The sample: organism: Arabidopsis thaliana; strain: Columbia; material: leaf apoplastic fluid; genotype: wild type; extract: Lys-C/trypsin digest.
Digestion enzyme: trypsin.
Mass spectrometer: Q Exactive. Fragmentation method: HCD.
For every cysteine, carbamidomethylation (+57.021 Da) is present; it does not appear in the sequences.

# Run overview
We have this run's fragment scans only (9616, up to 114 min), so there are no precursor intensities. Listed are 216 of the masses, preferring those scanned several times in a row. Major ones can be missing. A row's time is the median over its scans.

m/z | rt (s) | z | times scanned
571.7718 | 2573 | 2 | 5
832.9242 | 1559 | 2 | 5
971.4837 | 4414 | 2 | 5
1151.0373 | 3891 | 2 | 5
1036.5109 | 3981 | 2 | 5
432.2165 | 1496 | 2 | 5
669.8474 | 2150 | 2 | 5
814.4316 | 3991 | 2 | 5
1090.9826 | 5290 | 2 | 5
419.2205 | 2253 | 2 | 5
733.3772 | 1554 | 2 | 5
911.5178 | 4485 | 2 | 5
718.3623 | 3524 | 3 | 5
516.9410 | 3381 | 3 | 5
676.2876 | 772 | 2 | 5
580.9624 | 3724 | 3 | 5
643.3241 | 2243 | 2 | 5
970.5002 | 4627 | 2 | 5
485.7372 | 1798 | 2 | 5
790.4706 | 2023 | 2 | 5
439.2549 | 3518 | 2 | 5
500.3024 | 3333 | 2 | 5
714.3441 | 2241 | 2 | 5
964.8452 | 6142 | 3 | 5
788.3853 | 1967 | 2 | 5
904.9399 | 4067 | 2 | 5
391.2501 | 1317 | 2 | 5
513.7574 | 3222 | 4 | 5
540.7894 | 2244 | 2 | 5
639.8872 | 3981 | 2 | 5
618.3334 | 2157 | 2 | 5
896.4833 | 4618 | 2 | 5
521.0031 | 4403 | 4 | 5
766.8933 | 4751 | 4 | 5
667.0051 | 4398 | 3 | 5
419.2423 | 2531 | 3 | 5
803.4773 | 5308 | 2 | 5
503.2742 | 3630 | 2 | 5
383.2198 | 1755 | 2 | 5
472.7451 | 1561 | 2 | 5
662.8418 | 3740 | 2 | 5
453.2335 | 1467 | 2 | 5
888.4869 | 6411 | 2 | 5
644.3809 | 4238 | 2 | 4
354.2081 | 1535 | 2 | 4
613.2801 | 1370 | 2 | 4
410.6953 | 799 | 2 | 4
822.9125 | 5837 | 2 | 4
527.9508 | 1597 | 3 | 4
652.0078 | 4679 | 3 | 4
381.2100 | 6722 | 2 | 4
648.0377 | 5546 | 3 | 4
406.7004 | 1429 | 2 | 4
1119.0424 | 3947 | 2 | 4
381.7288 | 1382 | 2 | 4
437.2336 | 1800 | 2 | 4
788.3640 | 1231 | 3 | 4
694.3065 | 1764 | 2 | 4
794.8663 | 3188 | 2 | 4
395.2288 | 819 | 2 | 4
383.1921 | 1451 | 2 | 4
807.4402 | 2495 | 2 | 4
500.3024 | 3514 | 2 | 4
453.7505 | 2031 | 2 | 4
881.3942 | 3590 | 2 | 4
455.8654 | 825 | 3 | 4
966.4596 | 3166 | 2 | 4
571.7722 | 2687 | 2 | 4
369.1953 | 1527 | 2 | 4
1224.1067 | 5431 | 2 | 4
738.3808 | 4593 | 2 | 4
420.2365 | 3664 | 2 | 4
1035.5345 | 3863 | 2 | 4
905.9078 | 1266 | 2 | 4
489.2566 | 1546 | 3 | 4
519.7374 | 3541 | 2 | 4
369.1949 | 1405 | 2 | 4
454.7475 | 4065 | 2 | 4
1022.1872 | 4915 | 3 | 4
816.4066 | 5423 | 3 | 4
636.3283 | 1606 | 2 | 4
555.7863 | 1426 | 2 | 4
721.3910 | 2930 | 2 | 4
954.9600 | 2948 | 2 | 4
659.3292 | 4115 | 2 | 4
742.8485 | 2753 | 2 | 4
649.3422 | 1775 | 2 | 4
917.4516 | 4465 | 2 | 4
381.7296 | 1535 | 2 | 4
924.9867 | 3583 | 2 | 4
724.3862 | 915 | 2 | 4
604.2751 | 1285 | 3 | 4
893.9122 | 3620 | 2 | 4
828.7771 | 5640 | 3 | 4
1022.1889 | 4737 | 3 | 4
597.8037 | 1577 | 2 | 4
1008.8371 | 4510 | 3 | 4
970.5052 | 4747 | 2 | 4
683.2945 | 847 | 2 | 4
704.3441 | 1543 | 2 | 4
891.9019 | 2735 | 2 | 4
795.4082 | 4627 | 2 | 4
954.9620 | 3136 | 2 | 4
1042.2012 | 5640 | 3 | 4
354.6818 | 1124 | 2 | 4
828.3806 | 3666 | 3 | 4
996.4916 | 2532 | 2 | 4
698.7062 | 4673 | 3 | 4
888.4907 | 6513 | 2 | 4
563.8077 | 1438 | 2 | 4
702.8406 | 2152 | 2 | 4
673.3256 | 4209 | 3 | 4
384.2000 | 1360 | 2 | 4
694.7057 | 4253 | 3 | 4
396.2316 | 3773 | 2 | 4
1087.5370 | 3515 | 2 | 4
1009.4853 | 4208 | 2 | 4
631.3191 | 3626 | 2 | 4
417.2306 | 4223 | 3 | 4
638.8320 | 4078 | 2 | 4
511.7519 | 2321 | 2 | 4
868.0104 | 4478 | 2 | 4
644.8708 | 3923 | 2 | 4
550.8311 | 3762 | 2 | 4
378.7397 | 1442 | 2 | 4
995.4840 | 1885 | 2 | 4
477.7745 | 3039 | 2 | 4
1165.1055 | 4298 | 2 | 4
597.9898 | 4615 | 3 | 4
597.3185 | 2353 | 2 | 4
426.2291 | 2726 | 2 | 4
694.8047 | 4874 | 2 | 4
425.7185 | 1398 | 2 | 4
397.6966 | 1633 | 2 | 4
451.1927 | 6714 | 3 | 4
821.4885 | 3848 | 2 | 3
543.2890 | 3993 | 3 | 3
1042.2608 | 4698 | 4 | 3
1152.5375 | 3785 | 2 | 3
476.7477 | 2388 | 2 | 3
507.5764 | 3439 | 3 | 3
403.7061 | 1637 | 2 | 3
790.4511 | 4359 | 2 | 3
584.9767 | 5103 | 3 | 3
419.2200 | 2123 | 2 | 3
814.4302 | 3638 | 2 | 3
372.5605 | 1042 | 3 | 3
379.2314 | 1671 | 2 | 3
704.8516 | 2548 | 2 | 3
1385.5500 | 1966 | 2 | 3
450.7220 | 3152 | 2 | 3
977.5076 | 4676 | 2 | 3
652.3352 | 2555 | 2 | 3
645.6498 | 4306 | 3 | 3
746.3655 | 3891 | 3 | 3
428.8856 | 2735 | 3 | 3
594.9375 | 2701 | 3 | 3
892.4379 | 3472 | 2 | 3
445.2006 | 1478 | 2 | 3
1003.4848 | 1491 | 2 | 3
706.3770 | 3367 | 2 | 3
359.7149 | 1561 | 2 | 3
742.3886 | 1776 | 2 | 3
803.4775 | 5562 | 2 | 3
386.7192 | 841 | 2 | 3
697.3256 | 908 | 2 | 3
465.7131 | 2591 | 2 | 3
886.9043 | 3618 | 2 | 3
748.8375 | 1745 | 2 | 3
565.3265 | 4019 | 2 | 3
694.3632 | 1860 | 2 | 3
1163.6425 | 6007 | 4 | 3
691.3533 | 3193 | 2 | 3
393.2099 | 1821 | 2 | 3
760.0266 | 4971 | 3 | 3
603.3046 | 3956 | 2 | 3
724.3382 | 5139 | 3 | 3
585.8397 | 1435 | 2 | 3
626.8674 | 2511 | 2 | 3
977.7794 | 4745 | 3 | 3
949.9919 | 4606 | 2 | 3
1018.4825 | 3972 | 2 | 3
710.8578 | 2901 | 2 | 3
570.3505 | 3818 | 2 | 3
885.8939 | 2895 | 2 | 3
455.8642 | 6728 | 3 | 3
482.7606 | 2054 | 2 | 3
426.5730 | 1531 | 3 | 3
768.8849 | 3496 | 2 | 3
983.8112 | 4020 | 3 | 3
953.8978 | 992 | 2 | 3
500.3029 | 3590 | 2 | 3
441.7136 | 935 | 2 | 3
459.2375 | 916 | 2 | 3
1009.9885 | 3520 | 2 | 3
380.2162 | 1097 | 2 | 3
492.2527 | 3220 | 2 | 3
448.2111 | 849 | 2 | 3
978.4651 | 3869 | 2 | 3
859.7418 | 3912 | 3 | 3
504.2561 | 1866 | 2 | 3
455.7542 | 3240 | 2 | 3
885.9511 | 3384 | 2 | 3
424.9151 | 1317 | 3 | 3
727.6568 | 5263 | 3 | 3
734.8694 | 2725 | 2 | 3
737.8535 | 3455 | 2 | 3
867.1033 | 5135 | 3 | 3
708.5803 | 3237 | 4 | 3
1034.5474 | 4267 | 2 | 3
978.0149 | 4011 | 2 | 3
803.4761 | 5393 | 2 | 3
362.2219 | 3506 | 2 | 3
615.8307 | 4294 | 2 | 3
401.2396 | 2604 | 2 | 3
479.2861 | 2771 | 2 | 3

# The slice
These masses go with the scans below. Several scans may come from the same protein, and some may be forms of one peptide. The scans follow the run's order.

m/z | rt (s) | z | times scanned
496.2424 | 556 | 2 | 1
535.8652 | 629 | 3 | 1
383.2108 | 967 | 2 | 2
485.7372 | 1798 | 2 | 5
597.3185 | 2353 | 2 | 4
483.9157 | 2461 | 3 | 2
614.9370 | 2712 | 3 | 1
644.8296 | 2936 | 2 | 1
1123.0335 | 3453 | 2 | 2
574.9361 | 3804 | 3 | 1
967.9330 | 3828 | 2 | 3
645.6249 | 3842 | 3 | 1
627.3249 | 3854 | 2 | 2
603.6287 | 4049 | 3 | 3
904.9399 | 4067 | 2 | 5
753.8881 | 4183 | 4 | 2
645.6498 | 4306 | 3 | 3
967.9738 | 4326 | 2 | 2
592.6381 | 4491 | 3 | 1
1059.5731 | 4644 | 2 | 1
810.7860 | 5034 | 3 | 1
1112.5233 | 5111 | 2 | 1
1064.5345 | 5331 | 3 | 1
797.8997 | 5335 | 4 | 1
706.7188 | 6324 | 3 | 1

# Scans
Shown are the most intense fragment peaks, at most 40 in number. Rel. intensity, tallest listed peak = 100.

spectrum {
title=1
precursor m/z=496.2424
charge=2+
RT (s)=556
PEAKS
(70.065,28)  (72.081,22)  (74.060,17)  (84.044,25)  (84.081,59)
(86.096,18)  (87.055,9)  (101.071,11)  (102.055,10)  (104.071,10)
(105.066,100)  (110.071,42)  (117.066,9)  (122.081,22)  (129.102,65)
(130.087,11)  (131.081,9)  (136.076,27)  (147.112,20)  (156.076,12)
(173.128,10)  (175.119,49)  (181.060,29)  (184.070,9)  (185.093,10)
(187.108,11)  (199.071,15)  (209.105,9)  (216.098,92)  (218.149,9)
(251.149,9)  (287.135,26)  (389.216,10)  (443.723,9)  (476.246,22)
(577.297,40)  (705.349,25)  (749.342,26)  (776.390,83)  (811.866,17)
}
Top hit: SQAQTSVDR
Chance of being right: 99%
Other possibilities: none in contention
Protein: Non-specific lipid-transfer protein 6 (LTP6, Q9LDB4, Arabidopsis thaliana)
What each peak is:
216.10: b2
776.39: y7
175.12: y1
577.30: y5
287.14: b3
705.35: y6
84.04: immonium Q-NH3
476.25: y4
72.08: immonium V
74.06: immonium T
199.07: b2-NH3
101.07: immonium Q
389.22: y3
443.72: y8-H2O 2+

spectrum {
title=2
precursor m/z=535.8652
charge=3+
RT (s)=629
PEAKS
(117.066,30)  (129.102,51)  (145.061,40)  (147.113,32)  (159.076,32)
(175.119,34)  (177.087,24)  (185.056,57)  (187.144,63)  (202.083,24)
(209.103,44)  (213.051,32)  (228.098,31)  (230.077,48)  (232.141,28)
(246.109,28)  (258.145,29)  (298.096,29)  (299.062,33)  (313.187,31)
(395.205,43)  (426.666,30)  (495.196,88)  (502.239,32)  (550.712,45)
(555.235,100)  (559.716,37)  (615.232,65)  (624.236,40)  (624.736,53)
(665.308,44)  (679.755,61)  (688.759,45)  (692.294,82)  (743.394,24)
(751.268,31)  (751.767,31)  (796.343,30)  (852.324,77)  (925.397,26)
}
Top hit: DNEEEHCHCYGR
Chance of being right: 99%
Other possibilities: none in contention
Protein: Defensin-like protein 205 (At3g05730, Q9M9M3, Arabidopsis thaliana)
What each peak is:
555.24: y4
495.20: y7 2+
692.29: y5
852.32: y6
615.23: y9-H2O 2+
679.76: y10-H2O 2+
624.74: y9 2+ isotope
230.08: b2
688.76: y10 2+
550.71: y8-H2O 2+
395.21: y3
624.24: y9 2+
559.72: y8 2+
175.12: y1
213.05: b2-NH3
426.67: y6 2+
298.10: HC internal
232.14: y2
202.08: a2

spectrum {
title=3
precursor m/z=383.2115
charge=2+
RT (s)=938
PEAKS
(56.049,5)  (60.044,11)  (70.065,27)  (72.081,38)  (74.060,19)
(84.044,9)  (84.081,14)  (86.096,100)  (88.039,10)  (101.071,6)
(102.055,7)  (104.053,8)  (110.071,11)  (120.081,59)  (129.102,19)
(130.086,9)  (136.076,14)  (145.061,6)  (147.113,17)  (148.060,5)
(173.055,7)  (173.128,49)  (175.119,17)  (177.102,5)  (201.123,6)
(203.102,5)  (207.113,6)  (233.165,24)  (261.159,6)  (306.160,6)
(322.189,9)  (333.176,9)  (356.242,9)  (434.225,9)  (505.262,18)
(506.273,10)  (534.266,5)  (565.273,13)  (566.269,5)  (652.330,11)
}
Top hit: LFATGEK
Chance of being right: 99%
Other possibilities: none in contention
Protein: Cysteine-rich repeat secretory protein 38 (CRRSP38, Q9LRJ9, Arabidopsis thaliana) (or a close relative)
What each peak is:
86.10: immonium L/I
120.08: immonium F
233.17: a2
129.10: y1-H2O
74.06: immonium T
505.26: y5
147.11: y1
84.08: immonium K-NH3
652.33: y6
333.18: y3
84.04: immonium E-H2O
434.23: y4
130.09: y1-NH3
102.06: immonium E
261.16: b2

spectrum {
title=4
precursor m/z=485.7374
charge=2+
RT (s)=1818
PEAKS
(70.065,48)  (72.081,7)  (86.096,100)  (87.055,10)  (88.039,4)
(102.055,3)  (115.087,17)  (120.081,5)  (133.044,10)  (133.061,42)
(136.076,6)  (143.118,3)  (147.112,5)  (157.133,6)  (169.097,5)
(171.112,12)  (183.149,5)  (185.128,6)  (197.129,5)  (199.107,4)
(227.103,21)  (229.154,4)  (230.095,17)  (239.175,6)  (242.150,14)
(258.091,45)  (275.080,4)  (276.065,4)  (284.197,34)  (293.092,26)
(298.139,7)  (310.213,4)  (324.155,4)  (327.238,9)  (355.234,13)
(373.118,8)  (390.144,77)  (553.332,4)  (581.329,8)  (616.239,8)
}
Top hit: IGIAPEPCN
Chance of being right: 99%
Other possibilities: none in contention
Protein: Aspartyl protease AED3 (AED3, O04496, Arabidopsis thaliana)
What each peak is:
86.10: immonium L/I
390.14: y3
70.07: immonium P
258.09: PC internal
133.06: y1
284.20: b3
293.09: y2
227.10: PE internal
230.10: PC-CO internal
242.15: GIA internal
355.23: b4
171.11: b2
87.06: immonium N
133.04: immonium C(cam)
327.24: a4
616.24: y5
581.33: b6
373.12: y3-NH3
298.14: APE internal
185.13: IA internal
157.13: IA-CO internal
169.10: AP internal
553.33: a6
199.11: PE-CO internal
324.16: PEP internal
276.07: y2-NH3
275.08: y2-H2O
143.12: a2
102.06: immonium E

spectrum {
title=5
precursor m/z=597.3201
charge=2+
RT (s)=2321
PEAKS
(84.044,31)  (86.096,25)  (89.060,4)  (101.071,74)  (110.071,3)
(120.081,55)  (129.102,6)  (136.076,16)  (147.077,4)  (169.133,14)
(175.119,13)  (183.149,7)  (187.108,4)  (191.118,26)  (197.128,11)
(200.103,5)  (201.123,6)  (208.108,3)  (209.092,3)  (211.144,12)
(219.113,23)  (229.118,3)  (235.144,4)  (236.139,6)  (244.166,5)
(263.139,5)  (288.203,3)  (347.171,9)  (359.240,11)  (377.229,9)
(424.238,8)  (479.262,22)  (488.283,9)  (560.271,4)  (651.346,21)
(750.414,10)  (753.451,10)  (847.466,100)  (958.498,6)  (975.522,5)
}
Top hit: FAQPVYEAIR
Chance of being right: 99%
Other possibilities: none in contention
Protein: Aspartyl protease AED3 (AED3, O04496, Arabidopsis thaliana)
What each peak is:
847.47: y7
101.07: immonium Q
120.08: immonium F
84.04: immonium E-H2O
191.12: a2
86.10: immonium L/I
219.11: b2
479.26: y8-H2O 2+
651.35: y5
136.08: immonium Y
169.13: PV-CO internal
175.12: y1
359.24: y3
197.13: PV internal
750.41: y6
488.28: y4
347.17: b3
424.24: y7 2+
958.50: y8-NH3
975.52: y8
263.14: VY internal
200.10: AQ internal
560.27: PVYEA internal
235.14: VY-CO internal
288.20: y2

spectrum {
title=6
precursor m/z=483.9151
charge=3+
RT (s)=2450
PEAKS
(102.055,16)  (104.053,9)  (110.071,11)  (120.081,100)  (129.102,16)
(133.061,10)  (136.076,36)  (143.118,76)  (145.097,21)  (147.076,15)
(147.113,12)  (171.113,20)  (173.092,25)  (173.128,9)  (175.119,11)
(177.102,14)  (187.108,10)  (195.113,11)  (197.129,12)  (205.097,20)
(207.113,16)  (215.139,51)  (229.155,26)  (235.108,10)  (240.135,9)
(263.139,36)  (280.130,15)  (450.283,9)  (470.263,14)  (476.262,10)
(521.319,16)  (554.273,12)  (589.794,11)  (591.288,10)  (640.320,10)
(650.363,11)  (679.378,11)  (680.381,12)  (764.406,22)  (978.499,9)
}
Top hit: GLTAEDVNEAFRK
Chance of being right: 99%
Other possibilities: none in contention
Protein: Glyceraldehyde-3-phosphate dehydrogenase GAPB, chloroplastic (GAPB, P25857, Arabidopsis thaliana)
What each peak is:
120.08: immonium F
143.12: a2
764.41: y6
171.11: b2
521.32: y4
129.10: y1-H2O
102.06: immonium E
554.27: y9 2+
147.11: y1
589.79: y10 2+
650.36: y5
640.32: y11 2+
450.28: y3
978.50: y8

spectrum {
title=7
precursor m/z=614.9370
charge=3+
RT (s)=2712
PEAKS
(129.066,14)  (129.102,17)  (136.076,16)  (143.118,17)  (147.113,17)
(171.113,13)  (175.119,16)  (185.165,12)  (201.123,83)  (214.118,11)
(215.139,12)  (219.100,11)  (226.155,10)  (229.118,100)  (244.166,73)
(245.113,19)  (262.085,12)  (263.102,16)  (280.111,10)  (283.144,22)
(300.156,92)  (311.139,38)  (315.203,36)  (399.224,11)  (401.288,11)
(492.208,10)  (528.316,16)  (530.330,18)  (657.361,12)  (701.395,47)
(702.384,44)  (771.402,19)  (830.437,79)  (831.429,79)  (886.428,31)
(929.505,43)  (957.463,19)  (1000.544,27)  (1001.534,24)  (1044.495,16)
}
Top hit: GAFDTCFSADNENVAPK
Chance of being right: 99%
Other possibilities: none in contention
Protein: Aspartyl protease AED3 (AED3, O04496, Arabidopsis thaliana)
What each peak is:
244.17: y2
315.20: y3
886.43: y8
957.46: y9
771.40: y7
147.11: y1
129.10: y1-H2O
1044.50: y10
528.32: y5
129.07: b2
657.36: y6
492.21: b5
226.16: y2-H2O

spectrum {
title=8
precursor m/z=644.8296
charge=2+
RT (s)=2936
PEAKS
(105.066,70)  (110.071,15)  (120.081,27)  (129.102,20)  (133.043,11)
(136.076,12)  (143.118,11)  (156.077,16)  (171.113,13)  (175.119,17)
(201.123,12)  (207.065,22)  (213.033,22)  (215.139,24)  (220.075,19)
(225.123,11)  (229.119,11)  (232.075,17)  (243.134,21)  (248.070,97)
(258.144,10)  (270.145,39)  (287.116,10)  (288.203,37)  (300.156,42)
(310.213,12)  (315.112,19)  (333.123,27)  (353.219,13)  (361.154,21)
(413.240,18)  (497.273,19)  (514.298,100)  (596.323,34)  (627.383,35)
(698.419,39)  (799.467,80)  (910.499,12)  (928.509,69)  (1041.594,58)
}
Top hit: SCLETAIPELR
Chance of being right: 99%
Other possibilities: none in contention
Protein: Cysteine-rich repeat secretory protein 38 (CRRSP38, Q9LRJ9, Arabidopsis thaliana)
What each peak is:
514.30: y4
248.07: b2
799.47: y7
928.51: y8
1041.59: y9
698.42: y6
288.20: y2
627.38: y5
215.14: LE-CO internal
361.15: b3
243.13: LE internal
497.27: y4-NH3
220.08: a2
175.12: y1
910.50: y8-H2O
133.04: immonium C(cam)
225.12: LE-H2O internal

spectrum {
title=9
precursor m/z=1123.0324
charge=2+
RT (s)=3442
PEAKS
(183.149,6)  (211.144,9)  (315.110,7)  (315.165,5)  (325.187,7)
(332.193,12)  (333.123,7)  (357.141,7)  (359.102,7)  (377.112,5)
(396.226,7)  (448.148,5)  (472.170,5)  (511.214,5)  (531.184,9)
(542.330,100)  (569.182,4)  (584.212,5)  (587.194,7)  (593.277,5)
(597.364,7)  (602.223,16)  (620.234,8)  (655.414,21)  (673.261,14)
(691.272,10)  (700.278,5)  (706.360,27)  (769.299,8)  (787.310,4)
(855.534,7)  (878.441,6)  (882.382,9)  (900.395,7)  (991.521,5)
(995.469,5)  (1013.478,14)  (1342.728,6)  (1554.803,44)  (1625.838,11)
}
Top hit: DTCATAAPDGSDDLSIIPINAK
Chance of being right: 90%
Other possibilities: none in contention
Protein: Aspartyl protease AED3 (AED3, O04496, Arabidopsis thaliana)
What each peak is:
542.33: y5
1554.80: y15
655.41: y6
602.22: b6-H2O
673.26: b7-H2O
332.19: y3
1625.84: y16
691.27: b7
531.18: b5-H2O
211.14: IP internal
620.23: b6
315.11: TCA-H2O internal
587.19: PDGSDD internal
855.53: y8
357.14: PDGS internal
333.12: TCA internal
325.19: PIN internal
359.10: b3-H2O
396.23: PINA internal
1342.73: y13
183.15: IP-CO internal
448.15: b4
377.11: b3
315.17: y3-NH3
472.17: PDGSD internal

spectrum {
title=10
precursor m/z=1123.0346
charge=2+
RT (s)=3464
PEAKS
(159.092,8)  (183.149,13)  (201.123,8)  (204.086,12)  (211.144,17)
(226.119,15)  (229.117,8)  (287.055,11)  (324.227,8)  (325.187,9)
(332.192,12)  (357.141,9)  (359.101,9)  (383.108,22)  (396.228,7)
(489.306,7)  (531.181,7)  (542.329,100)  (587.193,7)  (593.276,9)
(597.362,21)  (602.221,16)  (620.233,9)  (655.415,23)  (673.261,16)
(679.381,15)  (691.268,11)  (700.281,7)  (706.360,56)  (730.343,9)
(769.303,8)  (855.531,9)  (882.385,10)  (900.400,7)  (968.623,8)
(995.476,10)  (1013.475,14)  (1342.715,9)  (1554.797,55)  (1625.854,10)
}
The same precursor as scan 9 and at about the same time. The peaks in common include that scan's b7, y3, y5, y6, y8, y13, y15 and y16.
Top hit: DTCATAAPDGSDDLSIIPINAK
Chance of being right: 90%
Other possibilities: none in contention
Protein: Aspartyl protease AED3 (AED3, O04496, Arabidopsis thaliana)
What each peak is:
542.33: y5
1554.80: y15
655.42: y6
211.14: IP internal
602.22: b6-H2O
673.26: b7-H2O
183.15: IP-CO internal
332.19: y3
691.27: b7
1625.85: y16
620.23: b6
357.14: PDGS internal
1342.72: y13
325.19: PIN internal
855.53: y8
359.10: b3-H2O
324.23: IIP internal
229.12: DL internal
968.62: y9
201.12: y2-NH3
531.18: b5-H2O
587.19: PDGSDD internal

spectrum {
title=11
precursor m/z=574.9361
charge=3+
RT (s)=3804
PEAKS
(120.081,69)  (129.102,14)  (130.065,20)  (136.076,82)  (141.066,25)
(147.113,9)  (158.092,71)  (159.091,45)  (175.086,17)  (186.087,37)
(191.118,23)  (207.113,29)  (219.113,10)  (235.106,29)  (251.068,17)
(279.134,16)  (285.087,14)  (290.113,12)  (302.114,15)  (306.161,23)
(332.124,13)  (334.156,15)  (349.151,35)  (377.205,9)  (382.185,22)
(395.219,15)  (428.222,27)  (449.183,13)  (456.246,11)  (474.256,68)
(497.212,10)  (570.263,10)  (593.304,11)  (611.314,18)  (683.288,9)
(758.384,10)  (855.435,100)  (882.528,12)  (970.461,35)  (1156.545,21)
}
Top hit: NAYAFWDPFHPTEK
Chance of being right: 99%
Other possibilities: none in contention
Protein: GDSL esterase/lipase At4g28780 (At4g28780, Q9SVU5, Arabidopsis thaliana)
What each peak is:
855.44: y7
136.08: immonium Y
158.09: a2
120.08: immonium F
474.26: y4
159.09: immonium W
186.09: b2
970.46: y8
349.15: b3
235.11: AY internal
207.11: AY-CO internal
428.22: y7 2+
191.12: AF-CO internal
306.16: y5 2+
382.19: PFH internal
1156.55: y9
611.31: y5
334.16: FW internal
302.11: WD internal
129.10: y1-H2O
332.12: b3-NH3
449.18: FWD internal
456.25: y4-H2O
593.30: y5-H2O
758.38: y6
570.26: y9-NH3 2+
219.11: AF internal
497.21: DPFH internal
377.21: y3
147.11: y1

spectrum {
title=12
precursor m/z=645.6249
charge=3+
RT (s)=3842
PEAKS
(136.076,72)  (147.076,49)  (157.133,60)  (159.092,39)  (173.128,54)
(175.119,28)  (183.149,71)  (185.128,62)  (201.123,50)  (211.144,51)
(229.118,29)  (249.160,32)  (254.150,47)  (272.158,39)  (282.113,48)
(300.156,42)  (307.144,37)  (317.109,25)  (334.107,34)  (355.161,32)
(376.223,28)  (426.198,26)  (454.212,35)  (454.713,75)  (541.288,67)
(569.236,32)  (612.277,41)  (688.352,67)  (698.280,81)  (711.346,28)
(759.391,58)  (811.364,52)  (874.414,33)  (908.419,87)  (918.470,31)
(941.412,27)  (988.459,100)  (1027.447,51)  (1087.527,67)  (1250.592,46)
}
Top hit: WPGAEAVGSGDPLEDFCK
Chance of being right: 90%
Other possibilities: none in contention
Protein: Glyceraldehyde-3-phosphate dehydrogenase GAPB, chloroplastic (GAPB, P25857, Arabidopsis thaliana)
What each peak is:
908.42: y7
698.28: y5
454.71: y7 2+
811.36: y6
1027.45: b11
300.16: EAV internal
612.28: b6
159.09: immonium W
307.14: y2
454.21: y3
355.16: PGAE internal
569.24: y4
711.35: b7
426.20: PGAEA internal
317.11: GSGD internal
Probable co-eluting peptide: LASLADLYVNDAFGTAHR (3+, m/z 645.33): y1 175.12, b2 185.13, y6 688.35, y7 759.39, y8 874.41, y9 988.46, y10 1087.53, y11 1250.59

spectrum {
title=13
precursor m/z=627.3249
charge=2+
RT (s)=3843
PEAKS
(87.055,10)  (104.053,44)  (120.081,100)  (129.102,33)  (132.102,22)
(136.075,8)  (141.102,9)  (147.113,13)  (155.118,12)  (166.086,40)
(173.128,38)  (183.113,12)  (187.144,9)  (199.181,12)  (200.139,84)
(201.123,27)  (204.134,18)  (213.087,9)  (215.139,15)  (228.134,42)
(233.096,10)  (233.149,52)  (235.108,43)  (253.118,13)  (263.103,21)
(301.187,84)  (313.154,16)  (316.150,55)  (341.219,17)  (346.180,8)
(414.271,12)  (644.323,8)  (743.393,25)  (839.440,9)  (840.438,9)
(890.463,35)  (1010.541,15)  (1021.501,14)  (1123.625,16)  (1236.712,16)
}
Top hit: KLTADDVFMTL
Chance of being right: 99%
Other possibilities: none in contention
Protein: Cystine lyase CORI3 (CORI3, Q9SUR6, Arabidopsis thaliana)
What each peak is:
120.08: immonium F
233.15: y2
104.05: immonium M
890.46: b8
743.39: b7
132.10: y1
215.14: y2-H2O
1021.50: b9
414.27: b4
644.32: b6
346.18: y3-H2O

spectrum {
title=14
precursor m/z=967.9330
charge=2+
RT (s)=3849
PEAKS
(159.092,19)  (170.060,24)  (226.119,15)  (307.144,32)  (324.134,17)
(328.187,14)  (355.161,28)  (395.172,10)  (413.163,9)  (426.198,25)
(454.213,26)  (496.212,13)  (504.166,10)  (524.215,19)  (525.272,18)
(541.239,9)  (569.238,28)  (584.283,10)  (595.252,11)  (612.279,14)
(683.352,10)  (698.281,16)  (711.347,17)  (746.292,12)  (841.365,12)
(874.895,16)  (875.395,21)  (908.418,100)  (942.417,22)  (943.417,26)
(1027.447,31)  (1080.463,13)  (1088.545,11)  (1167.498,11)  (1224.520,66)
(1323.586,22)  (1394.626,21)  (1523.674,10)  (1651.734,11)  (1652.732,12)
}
Same neutral mass as scan 12, in a different charge state and at about the same time. The peaks in common include scan 12's b6, b7, b11, y2, y3, y4, y5 and y7.
Top hit: WPGAEAVGSGDPLEDFCK
Chance of being right: 99%
Other possibilities: none in contention
Protein: Glyceraldehyde-3-phosphate dehydrogenase GAPB, chloroplastic (GAPB, P25857, Arabidopsis thaliana)
What each peak is:
908.42: y7
1224.52: y11
307.14: y2
1027.45: b11
355.16: PGAE internal
569.24: y4
454.21: y3
426.20: PGAEA internal
1323.59: y12
1394.63: y13
875.40: y17 2+ isotope
159.09: immonium W
711.35: b7
698.28: y5
874.90: y17 2+
226.12: PGA internal
612.28: b6
1080.46: y9
1652.73: y16 isotope
1167.50: y10
1651.73: y16
683.35: a7
1523.67: y14
584.28: a6
541.24: b5

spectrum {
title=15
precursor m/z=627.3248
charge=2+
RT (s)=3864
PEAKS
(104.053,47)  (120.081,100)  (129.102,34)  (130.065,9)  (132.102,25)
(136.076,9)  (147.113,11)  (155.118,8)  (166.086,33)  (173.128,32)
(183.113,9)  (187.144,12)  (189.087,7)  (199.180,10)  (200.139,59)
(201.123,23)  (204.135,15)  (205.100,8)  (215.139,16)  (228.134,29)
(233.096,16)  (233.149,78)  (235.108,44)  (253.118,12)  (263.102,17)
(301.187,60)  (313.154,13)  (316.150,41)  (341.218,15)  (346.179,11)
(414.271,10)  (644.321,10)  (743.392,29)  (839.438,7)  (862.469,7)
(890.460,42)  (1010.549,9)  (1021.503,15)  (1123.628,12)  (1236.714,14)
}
The same precursor as scan 13 and at about the same time. Shared peaks include scan 13's b4, b6, b7, b8, b9, y1 and y2.
Top hit: KLTADDVFMTL
Chance of being right: 99%
Other possibilities: none in contention
Protein: Cystine lyase CORI3 (CORI3, Q9SUR6, Arabidopsis thaliana)
What each peak is:
120.08: immonium F
233.15: y2
104.05: immonium M
890.46: b8
743.39: b7
132.10: y1
215.14: y2-H2O
1021.50: b9
346.18: y3-H2O
414.27: b4
644.32: b6
862.47: a8

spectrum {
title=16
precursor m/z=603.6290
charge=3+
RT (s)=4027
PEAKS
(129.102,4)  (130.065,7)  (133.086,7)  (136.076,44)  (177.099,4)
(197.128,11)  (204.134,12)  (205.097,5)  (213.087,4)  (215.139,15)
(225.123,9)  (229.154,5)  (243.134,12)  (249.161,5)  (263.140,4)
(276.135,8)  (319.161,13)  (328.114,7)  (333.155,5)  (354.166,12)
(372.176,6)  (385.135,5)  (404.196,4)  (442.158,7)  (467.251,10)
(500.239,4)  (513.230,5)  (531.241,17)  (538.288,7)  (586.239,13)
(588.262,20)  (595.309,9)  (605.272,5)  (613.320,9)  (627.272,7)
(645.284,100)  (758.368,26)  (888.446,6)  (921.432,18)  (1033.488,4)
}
Top hit: ELELAGFQYLGGPDDGK
Chance of being right: 99%
Other possibilities: none in contention
Protein: Phosphoglycolate phosphatase 1B, chloroplastic (PGLP1B, P0DKC4, Arabidopsis thaliana) (or a close relative)
What each peak is:
645.28: y7
136.08: immonium Y
758.37: y8
588.26: y6
921.43: y9
531.24: y5
215.14: a2
319.16: y3
204.13: y2
354.17: b3-H2O
243.13: b2
467.25: b4-H2O
613.32: b6
225.12: b2-H2O
595.31: b6-H2O
276.14: FQ internal
538.29: b5-H2O
627.27: y7-H2O
328.11: PDD internal
372.18: b3
888.45: b8
333.16: GFQ internal
513.23: y5-H2O
205.10: GF internal
385.14: GPDD internal
404.20: AGFQ internal
129.10: y1-H2O
213.09: PD internal

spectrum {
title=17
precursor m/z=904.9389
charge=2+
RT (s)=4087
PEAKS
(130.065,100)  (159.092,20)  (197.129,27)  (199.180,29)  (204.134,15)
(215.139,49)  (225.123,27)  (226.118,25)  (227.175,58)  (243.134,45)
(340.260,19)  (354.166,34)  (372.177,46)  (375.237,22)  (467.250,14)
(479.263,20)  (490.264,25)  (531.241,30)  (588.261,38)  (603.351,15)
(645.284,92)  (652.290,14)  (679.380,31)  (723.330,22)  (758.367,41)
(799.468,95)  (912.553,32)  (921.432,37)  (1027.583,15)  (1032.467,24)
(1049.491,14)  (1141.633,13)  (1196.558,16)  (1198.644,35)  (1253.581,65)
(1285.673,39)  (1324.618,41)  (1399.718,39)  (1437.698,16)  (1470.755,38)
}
Same neutral mass as scan 16, in a different charge state. Recurring here: scan 16's b2, b3, y2, y5, y6, y7, y8 and y9.
Top hit: ELELAGFQYLGGPDDGK
Chance of being right: 99%
Other possibilities: none in contention
Protein: Phosphoglycolate phosphatase 1B, chloroplastic (PGLP1B, P0DKC4, Arabidopsis thaliana) (or a close relative)
What each peak is:
645.28: y7
1253.58: y12
215.14: a2
372.18: b3
243.13: b2
758.37: y8
1324.62: y13
588.26: y6
921.43: y9
354.17: b3-H2O
531.24: y5
225.12: b2-H2O
1032.47: y10-NH3
1196.56: y11
1437.70: y14
204.13: y2
1049.49: y10
467.25: b4-H2O
Probable co-eluting peptide: LLIANSGNDLPVIDLSR (2+, m/z 905.51): b2 227.18, b3 340.26, y3 375.24, y4 490.26, y7 799.47, y8 912.55, y9 1027.58, y11 1198.64, y12 1285.67, y13 1399.72, y14 1470.76

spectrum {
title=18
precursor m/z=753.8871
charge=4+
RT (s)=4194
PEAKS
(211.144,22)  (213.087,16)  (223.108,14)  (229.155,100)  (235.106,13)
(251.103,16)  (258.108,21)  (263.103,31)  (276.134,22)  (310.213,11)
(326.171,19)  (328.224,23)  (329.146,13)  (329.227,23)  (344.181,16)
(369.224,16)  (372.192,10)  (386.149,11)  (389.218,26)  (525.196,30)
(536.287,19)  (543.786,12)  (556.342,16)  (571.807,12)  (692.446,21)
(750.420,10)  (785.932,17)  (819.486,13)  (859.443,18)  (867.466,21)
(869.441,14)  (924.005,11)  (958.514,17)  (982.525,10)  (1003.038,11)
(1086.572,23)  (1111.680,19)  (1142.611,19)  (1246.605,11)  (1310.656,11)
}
Top hit: DAAAASLGSYTSALYALCDPHGKPILPPR
Chance of being right: 90%
Other possibilities: none in contention
Protein: Cystine lyase CORI3 (CORI3, Q9SUR6, Arabidopsis thaliana)
What each peak is:
867.47: y15 2+
258.11: b3
692.45: y6
1111.68: y10
785.93: y14 2+
556.34: y10 2+
369.22: y3
329.15: b4
924.01: y16 2+
1003.04: y18 2+
750.42: y13 2+

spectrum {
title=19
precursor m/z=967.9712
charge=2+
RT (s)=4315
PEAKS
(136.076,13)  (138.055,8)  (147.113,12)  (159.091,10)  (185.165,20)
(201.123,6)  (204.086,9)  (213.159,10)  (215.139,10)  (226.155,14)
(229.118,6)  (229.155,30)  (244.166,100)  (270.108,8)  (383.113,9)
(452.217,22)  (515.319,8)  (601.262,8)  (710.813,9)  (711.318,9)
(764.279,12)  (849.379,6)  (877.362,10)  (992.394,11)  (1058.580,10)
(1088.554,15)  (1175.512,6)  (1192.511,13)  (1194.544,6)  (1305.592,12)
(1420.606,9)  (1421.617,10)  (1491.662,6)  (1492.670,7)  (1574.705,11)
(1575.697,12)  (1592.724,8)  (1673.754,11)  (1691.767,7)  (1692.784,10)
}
Top hit: FCGFDHIDSLIDATVPK
Chance of being right: 99%
Other possibilities: none in contention
Protein: Glycine dehydrogenase (decarboxylating) 1, mitochondrial (GLDP1, Q94B78, Arabidopsis thaliana)
What each peak is:
244.17: y2
226.16: y2-H2O
1192.51: b10
1575.70: b14-H2O isotope
147.11: y1
1305.59: b11
764.28: b6
992.39: b8
1673.75: b15-H2O
1574.71: b14-H2O
877.36: b7
1421.62: b12 isotope
1692.78: b15 isotope
1058.58: y10
711.32: b12 2+ isotope
1420.61: b12
710.81: b12 2+
515.32: y5
1592.72: b14
1691.77: b15
1492.67: b13 isotope
1491.66: b13
201.12: SL internal
229.12: ID internal

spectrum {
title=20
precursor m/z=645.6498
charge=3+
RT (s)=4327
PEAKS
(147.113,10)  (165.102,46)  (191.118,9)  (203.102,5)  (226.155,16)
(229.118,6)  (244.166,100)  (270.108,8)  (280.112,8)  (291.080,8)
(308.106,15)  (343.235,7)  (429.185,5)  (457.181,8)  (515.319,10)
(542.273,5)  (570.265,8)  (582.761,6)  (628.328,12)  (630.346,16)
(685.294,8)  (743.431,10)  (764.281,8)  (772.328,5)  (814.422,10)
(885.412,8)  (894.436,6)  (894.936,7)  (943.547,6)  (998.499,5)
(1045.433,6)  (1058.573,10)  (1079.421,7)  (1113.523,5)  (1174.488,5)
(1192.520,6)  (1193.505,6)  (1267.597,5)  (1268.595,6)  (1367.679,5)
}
The same neutral mass as scan 19, in a different charge state and at about the same time. Recurring here: that scan's b6, b10, y1, y2, y5 and y10.
Top hit: FCGFDHIDSLIDATVPK
Chance of being right: 99%
Other possibilities: none in contention
Protein: Glycine dehydrogenase (decarboxylating) 1, mitochondrial (GLDP1, Q94B78, Arabidopsis thaliana)
What each peak is:
244.17: y2
226.16: y2-H2O
630.35: y6
308.11: b2
1058.57: y10
814.42: y15 2+
515.32: y5
743.43: y7
147.11: y1
764.28: b6
457.18: GFDH internal
280.11: a2
894.94: y16 2+ isotope
343.24: y3
1079.42: b9
943.55: y9
1192.52: b10
894.44: y16 2+
229.12: ID internal
1174.49: b10-H2O

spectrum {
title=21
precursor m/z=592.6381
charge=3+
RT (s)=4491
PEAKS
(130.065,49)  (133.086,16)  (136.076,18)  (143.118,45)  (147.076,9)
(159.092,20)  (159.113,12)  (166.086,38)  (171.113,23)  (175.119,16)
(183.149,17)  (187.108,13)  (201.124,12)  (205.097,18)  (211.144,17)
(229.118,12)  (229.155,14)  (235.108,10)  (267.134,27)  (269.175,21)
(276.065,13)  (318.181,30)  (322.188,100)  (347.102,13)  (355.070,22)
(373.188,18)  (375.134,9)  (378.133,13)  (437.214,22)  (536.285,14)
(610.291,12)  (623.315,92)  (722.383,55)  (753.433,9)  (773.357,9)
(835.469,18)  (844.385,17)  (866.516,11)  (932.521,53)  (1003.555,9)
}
Top hit: GILDVCDAPLVSVDFR
Chance of being right: 99%
Other possibilities: none in contention
Protein: Glyceraldehyde-3-phosphate dehydrogenase GAPB, chloroplastic (GAPB, P25857, Arabidopsis thaliana)
What each peak is:
322.19: y2
623.32: y5
722.38: y6
932.52: y8
143.12: a2
171.11: b2
437.21: y3
835.47: y7
183.15: PL-CO internal
844.39: b8
211.14: PL internal
175.12: y1
536.29: y4
187.11: VS internal
276.07: CD internal
347.10: CDA internal
201.12: LD-CO internal
159.11: VS-CO internal
229.12: LD internal
375.13: DVC internal
773.36: b7
1003.56: y9

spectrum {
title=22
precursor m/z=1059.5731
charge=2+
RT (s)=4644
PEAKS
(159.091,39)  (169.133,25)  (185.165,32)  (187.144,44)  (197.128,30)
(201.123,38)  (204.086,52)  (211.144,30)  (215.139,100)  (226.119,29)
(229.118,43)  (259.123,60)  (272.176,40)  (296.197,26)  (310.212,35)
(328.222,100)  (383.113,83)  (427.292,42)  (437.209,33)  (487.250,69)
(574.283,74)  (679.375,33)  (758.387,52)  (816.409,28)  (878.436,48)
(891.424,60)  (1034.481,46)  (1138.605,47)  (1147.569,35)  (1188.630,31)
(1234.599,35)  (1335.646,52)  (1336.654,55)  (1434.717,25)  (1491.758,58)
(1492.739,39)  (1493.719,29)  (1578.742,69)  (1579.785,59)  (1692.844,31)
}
Top hit: TLLVLSGVTSISMLESPENK
Chance of being right: 99%
Other possibilities: none in contention
Protein: Phosphoglycolate phosphatase 1B, chloroplastic (PGLP1B, P0DKC4, Arabidopsis thaliana)
What each peak is:
328.22: b3
215.14: b2
574.28: y5
487.25: y4
1336.65: y12 isotope
1335.65: y12
1034.48: y9
187.14: a2
427.29: b4
201.12: LS internal
1147.57: y10
310.21: b3-H2O
1234.60: y11
197.13: b2-H2O
816.41: y7
1434.72: y13

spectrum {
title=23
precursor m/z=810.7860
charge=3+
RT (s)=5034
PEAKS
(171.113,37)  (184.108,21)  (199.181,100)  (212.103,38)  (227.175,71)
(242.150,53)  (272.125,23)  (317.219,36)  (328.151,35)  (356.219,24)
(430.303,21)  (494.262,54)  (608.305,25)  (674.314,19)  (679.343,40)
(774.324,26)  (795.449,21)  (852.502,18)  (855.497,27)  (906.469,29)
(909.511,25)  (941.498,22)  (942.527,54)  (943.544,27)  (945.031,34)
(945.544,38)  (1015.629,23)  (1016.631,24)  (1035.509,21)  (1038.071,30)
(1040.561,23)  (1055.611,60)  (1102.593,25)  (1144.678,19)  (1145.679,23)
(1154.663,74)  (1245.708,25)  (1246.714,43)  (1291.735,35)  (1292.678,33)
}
Top hit: ILEWADIINAHVISGPGIVDGLK
Chance of being right: 99%
Other possibilities: none in contention
Protein: Uridine 5'-monophosphate synthase (PYRE-F, Q42586, Arabidopsis thaliana)
What each peak is:
199.18: a2
227.18: b2
1055.61: y11
942.53: y10
212.10: GPG internal
171.11: GI internal
317.22: y3
1291.74: y13
945.03: y19 2+
1038.07: y20 2+
855.50: y9
1102.59: y21 2+
909.51: y18 2+
356.22: b3
795.45: y16 2+
Probable co-eluting peptide: VGDVIESIQVVSGLENLANPSYK (3+, m/z 811.09): b3 272.13, y4 494.26, y5 608.31, y6 679.34, y8 906.47, b9 941.50, y9 1035.51, b10 1040.56

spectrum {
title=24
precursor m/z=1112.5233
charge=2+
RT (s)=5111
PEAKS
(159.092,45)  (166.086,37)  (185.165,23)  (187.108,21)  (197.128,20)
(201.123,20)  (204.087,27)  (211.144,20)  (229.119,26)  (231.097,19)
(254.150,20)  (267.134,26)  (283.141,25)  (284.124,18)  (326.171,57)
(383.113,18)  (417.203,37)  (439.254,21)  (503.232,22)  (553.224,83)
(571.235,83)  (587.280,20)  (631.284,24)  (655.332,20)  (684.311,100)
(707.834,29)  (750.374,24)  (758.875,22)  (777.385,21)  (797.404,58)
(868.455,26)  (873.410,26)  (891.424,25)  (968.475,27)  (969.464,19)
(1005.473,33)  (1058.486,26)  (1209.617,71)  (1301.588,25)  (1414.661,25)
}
Top hit: AMATQQLENADQLIDSVETF
Chance of being right: 90%
Other possibilities: none in contention
Protein: Phosphoglycolate phosphatase 1B, chloroplastic (PGLP1B, P0DKC4, Arabidopsis thaliana) (or a close relative)
What each peak is:
166.09: y1
267.13: y2
873.41: b8
1058.49: b10
1301.59: b12
1414.66: b13
631.28: b6
503.23: b5

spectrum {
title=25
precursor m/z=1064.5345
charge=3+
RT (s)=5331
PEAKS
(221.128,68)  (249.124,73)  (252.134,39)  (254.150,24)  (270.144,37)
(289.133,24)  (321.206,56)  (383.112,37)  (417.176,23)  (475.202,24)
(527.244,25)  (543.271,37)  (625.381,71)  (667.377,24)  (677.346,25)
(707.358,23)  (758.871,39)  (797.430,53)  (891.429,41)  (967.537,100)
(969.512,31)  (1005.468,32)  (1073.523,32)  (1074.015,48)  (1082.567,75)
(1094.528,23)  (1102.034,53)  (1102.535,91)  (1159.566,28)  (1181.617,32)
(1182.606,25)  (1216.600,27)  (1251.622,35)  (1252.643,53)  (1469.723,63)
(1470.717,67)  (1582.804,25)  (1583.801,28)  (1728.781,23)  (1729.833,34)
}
Top hit: TFAPATVANLGPGFDFLGCAVDGLGDHVTLR selected as M+3
Chance of being right: 50%
Other possibilities: TFAPATVAN(deam)LGPGFDFLGCAVDGLGDHVTLR selected as M+2 (40%)
Either deamidation, or the instrument picked a heavier isotope.
Protein: Homoserine kinase (HSK, Q8L7R2, Arabidopsis thaliana)
What each peak is, taking the likeliest candidate:
967.54: y9
1102.54: y21 2+ isotope
1082.57: y10
249.12: b2
625.38: y5
221.13: a2
1470.72: y29 2+
1469.72: y14
1102.03: y21 2+
797.43: y7
252.13: PAT-H2O internal
270.14: PAT internal
1073.52: y20 2+
1181.62: y11
969.51: b10-NH3
1583.80: y15 isotope
1582.80: y15
417.18: PGFD internal

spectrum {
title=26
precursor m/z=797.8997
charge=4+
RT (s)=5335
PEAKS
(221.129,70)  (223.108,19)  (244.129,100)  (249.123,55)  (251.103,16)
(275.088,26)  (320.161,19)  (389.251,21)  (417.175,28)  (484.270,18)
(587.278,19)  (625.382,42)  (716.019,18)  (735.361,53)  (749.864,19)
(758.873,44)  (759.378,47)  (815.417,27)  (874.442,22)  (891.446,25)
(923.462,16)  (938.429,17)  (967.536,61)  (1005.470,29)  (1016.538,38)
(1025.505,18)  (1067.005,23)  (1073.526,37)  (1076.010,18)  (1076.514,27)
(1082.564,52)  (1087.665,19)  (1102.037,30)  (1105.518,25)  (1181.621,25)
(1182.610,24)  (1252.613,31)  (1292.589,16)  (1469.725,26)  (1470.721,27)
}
Top hit: TFAPATVANLGPGFDFLGCAVDGLGDHVTLR
Chance of being right: 90%
Other possibilities: none in contention
Protein: Homoserine kinase (HSK, Q8L7R2, Arabidopsis thaliana)
What each peak is:
221.13: a2
967.54: y9
249.12: b2
735.36: y14 2+
1082.56: y10
625.38: y5
1073.53: y20 2+
1102.04: y21 2+
417.18: PGFD internal
1470.72: y29 2+
1469.73: y14
1181.62: y11
389.25: y3
320.16: b3
484.27: y9 2+
716.02: y20 3+

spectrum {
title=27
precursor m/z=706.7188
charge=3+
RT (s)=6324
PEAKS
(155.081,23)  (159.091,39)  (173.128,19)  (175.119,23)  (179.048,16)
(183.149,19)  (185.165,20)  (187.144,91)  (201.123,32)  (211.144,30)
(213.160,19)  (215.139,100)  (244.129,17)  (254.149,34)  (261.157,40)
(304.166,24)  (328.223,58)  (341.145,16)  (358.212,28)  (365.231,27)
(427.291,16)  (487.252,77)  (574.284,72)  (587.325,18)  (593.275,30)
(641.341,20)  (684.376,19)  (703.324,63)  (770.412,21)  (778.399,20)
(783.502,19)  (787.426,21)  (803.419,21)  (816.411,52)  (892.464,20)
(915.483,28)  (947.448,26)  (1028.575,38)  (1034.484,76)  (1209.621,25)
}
Same neutral mass as scan 22, in a different charge state, but 28 min later. Shared peaks include scan 22's b2, b3, b4, y4, y5, y7 and y9.
Top hit: TLLVLSGVTSISMLESPENK
Chance of being right: 99%
Other possibilities: none in contention
Protein: Phosphoglycolate phosphatase 1B, chloroplastic (PGLP1B, P0DKC4, Arabidopsis thaliana)
What each peak is:
215.14: b2
187.14: a2
487.25: y4
1034.48: y9
574.28: y5
703.32: y6
328.22: b3
816.41: y7
261.16: y2
201.12: LS internal
947.45: y8
185.17: LV-CO internal
173.13: LS-CO internal
783.50: b8
213.16: LV internal
244.13: y4 2+
427.29: b4
341.15: PEN internal

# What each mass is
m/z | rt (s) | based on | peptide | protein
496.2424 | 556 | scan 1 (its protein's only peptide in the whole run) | SQAQTSVDR | LTP6 (rests on one peptide)
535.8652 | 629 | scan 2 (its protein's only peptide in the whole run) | DNEEEHCHCYGR | At3g05730 (rests on one peptide)
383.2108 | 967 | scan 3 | LFATGEK | CRRSP38 (or a close relative)
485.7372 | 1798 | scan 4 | IGIAPEPCN | AED3
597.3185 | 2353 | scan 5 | FAQPVYEAIR | AED3
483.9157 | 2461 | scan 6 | GLTAEDVNEAFRK | GAPB
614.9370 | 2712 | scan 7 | GAFDTCFSADNENVAPK | AED3
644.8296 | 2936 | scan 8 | SCLETAIPELR | CRRSP38
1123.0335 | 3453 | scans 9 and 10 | DTCATAAPDGSDDLSIIPINAK | AED3
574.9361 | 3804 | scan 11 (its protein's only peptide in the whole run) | NAYAFWDPFHPTEK | At4g28780 (rests on one peptide)
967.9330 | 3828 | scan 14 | WPGAEAVGSGDPLEDFCK | GAPB
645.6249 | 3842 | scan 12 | WPGAEAVGSGDPLEDFCK | GAPB
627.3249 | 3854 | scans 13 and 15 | KLTADDVFMTL | CORI3
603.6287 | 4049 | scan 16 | ELELAGFQYLGGPDDGK | PGLP1B (or a close relative)
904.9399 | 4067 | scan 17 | ELELAGFQYLGGPDDGK | PGLP1B (or a close relative)
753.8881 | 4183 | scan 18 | DAAAASLGSYTSALYALCDPHGKPILPPR | CORI3
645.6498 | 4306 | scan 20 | FCGFDHIDSLIDATVPK | GLDP1
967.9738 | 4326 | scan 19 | FCGFDHIDSLIDATVPK | GLDP1
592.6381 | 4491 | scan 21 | GILDVCDAPLVSVDFR | GAPB
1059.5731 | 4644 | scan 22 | TLLVLSGVTSISMLESPENK | PGLP1B
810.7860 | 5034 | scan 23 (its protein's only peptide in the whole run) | ILEWADIINAHVISGPGIVDGLK | PYRE-F (rests on one peptide)
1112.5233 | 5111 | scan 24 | AMATQQLENADQLIDSVETF | PGLP1B (or a close relative)
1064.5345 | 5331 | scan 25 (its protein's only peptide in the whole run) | TFAPATVANLGPGFDFLGCAVDGLGDHVTLR selected as M+3 (uncertain) | HSK (rests on one peptide)
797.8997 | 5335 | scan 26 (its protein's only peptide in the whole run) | TFAPATVANLGPGFDFLGCAVDGLGDHVTLR | HSK (rests on one peptide)
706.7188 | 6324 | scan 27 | TLLVLSGVTSISMLESPENK | PGLP1B

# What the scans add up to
- Scans 3 and 8: 2 peptides of Cysteine-rich repeat secretory protein 38 (CRRSP38, Q9LRJ9, Arabidopsis thaliana). These scans cover residues 101-111 and 183-189 of its 252 residues. 1 of the peptides could also come from a close relative.
- Scans 4, 5, 7, 9 and 10: 4 peptides of Aspartyl protease AED3 (AED3, O04496, Arabidopsis thaliana). These scans cover residues 26-47, 336-345, 361-377 and 441-449 of its 449 residues.
- Scans 6, 12, 14 and 21: 3 peptides of Glyceraldehyde-3-phosphate dehydrogenase GAPB, chloroplastic (GAPB, P25857, Arabidopsis thaliana). These scans cover residues 335-347, 355-370 and 418-435 of its 447 residues.
- Scans 13, 15 and 18: 2 peptides of Cystine lyase CORI3 (CORI3, Q9SUR6, Arabidopsis thaliana). These scans cover residues 19-47 and 97-107 of its 422 residues.
- Scans 16, 17, 22, 24 and 27: 3 peptides of Phosphoglycolate phosphatase 1B, chloroplastic (PGLP1B, P0DKC4, Arabidopsis thaliana). These scans cover residues 63-82, 177-193 and 322-341 of its 362 residues. 2 of the peptides could also come from a close relative.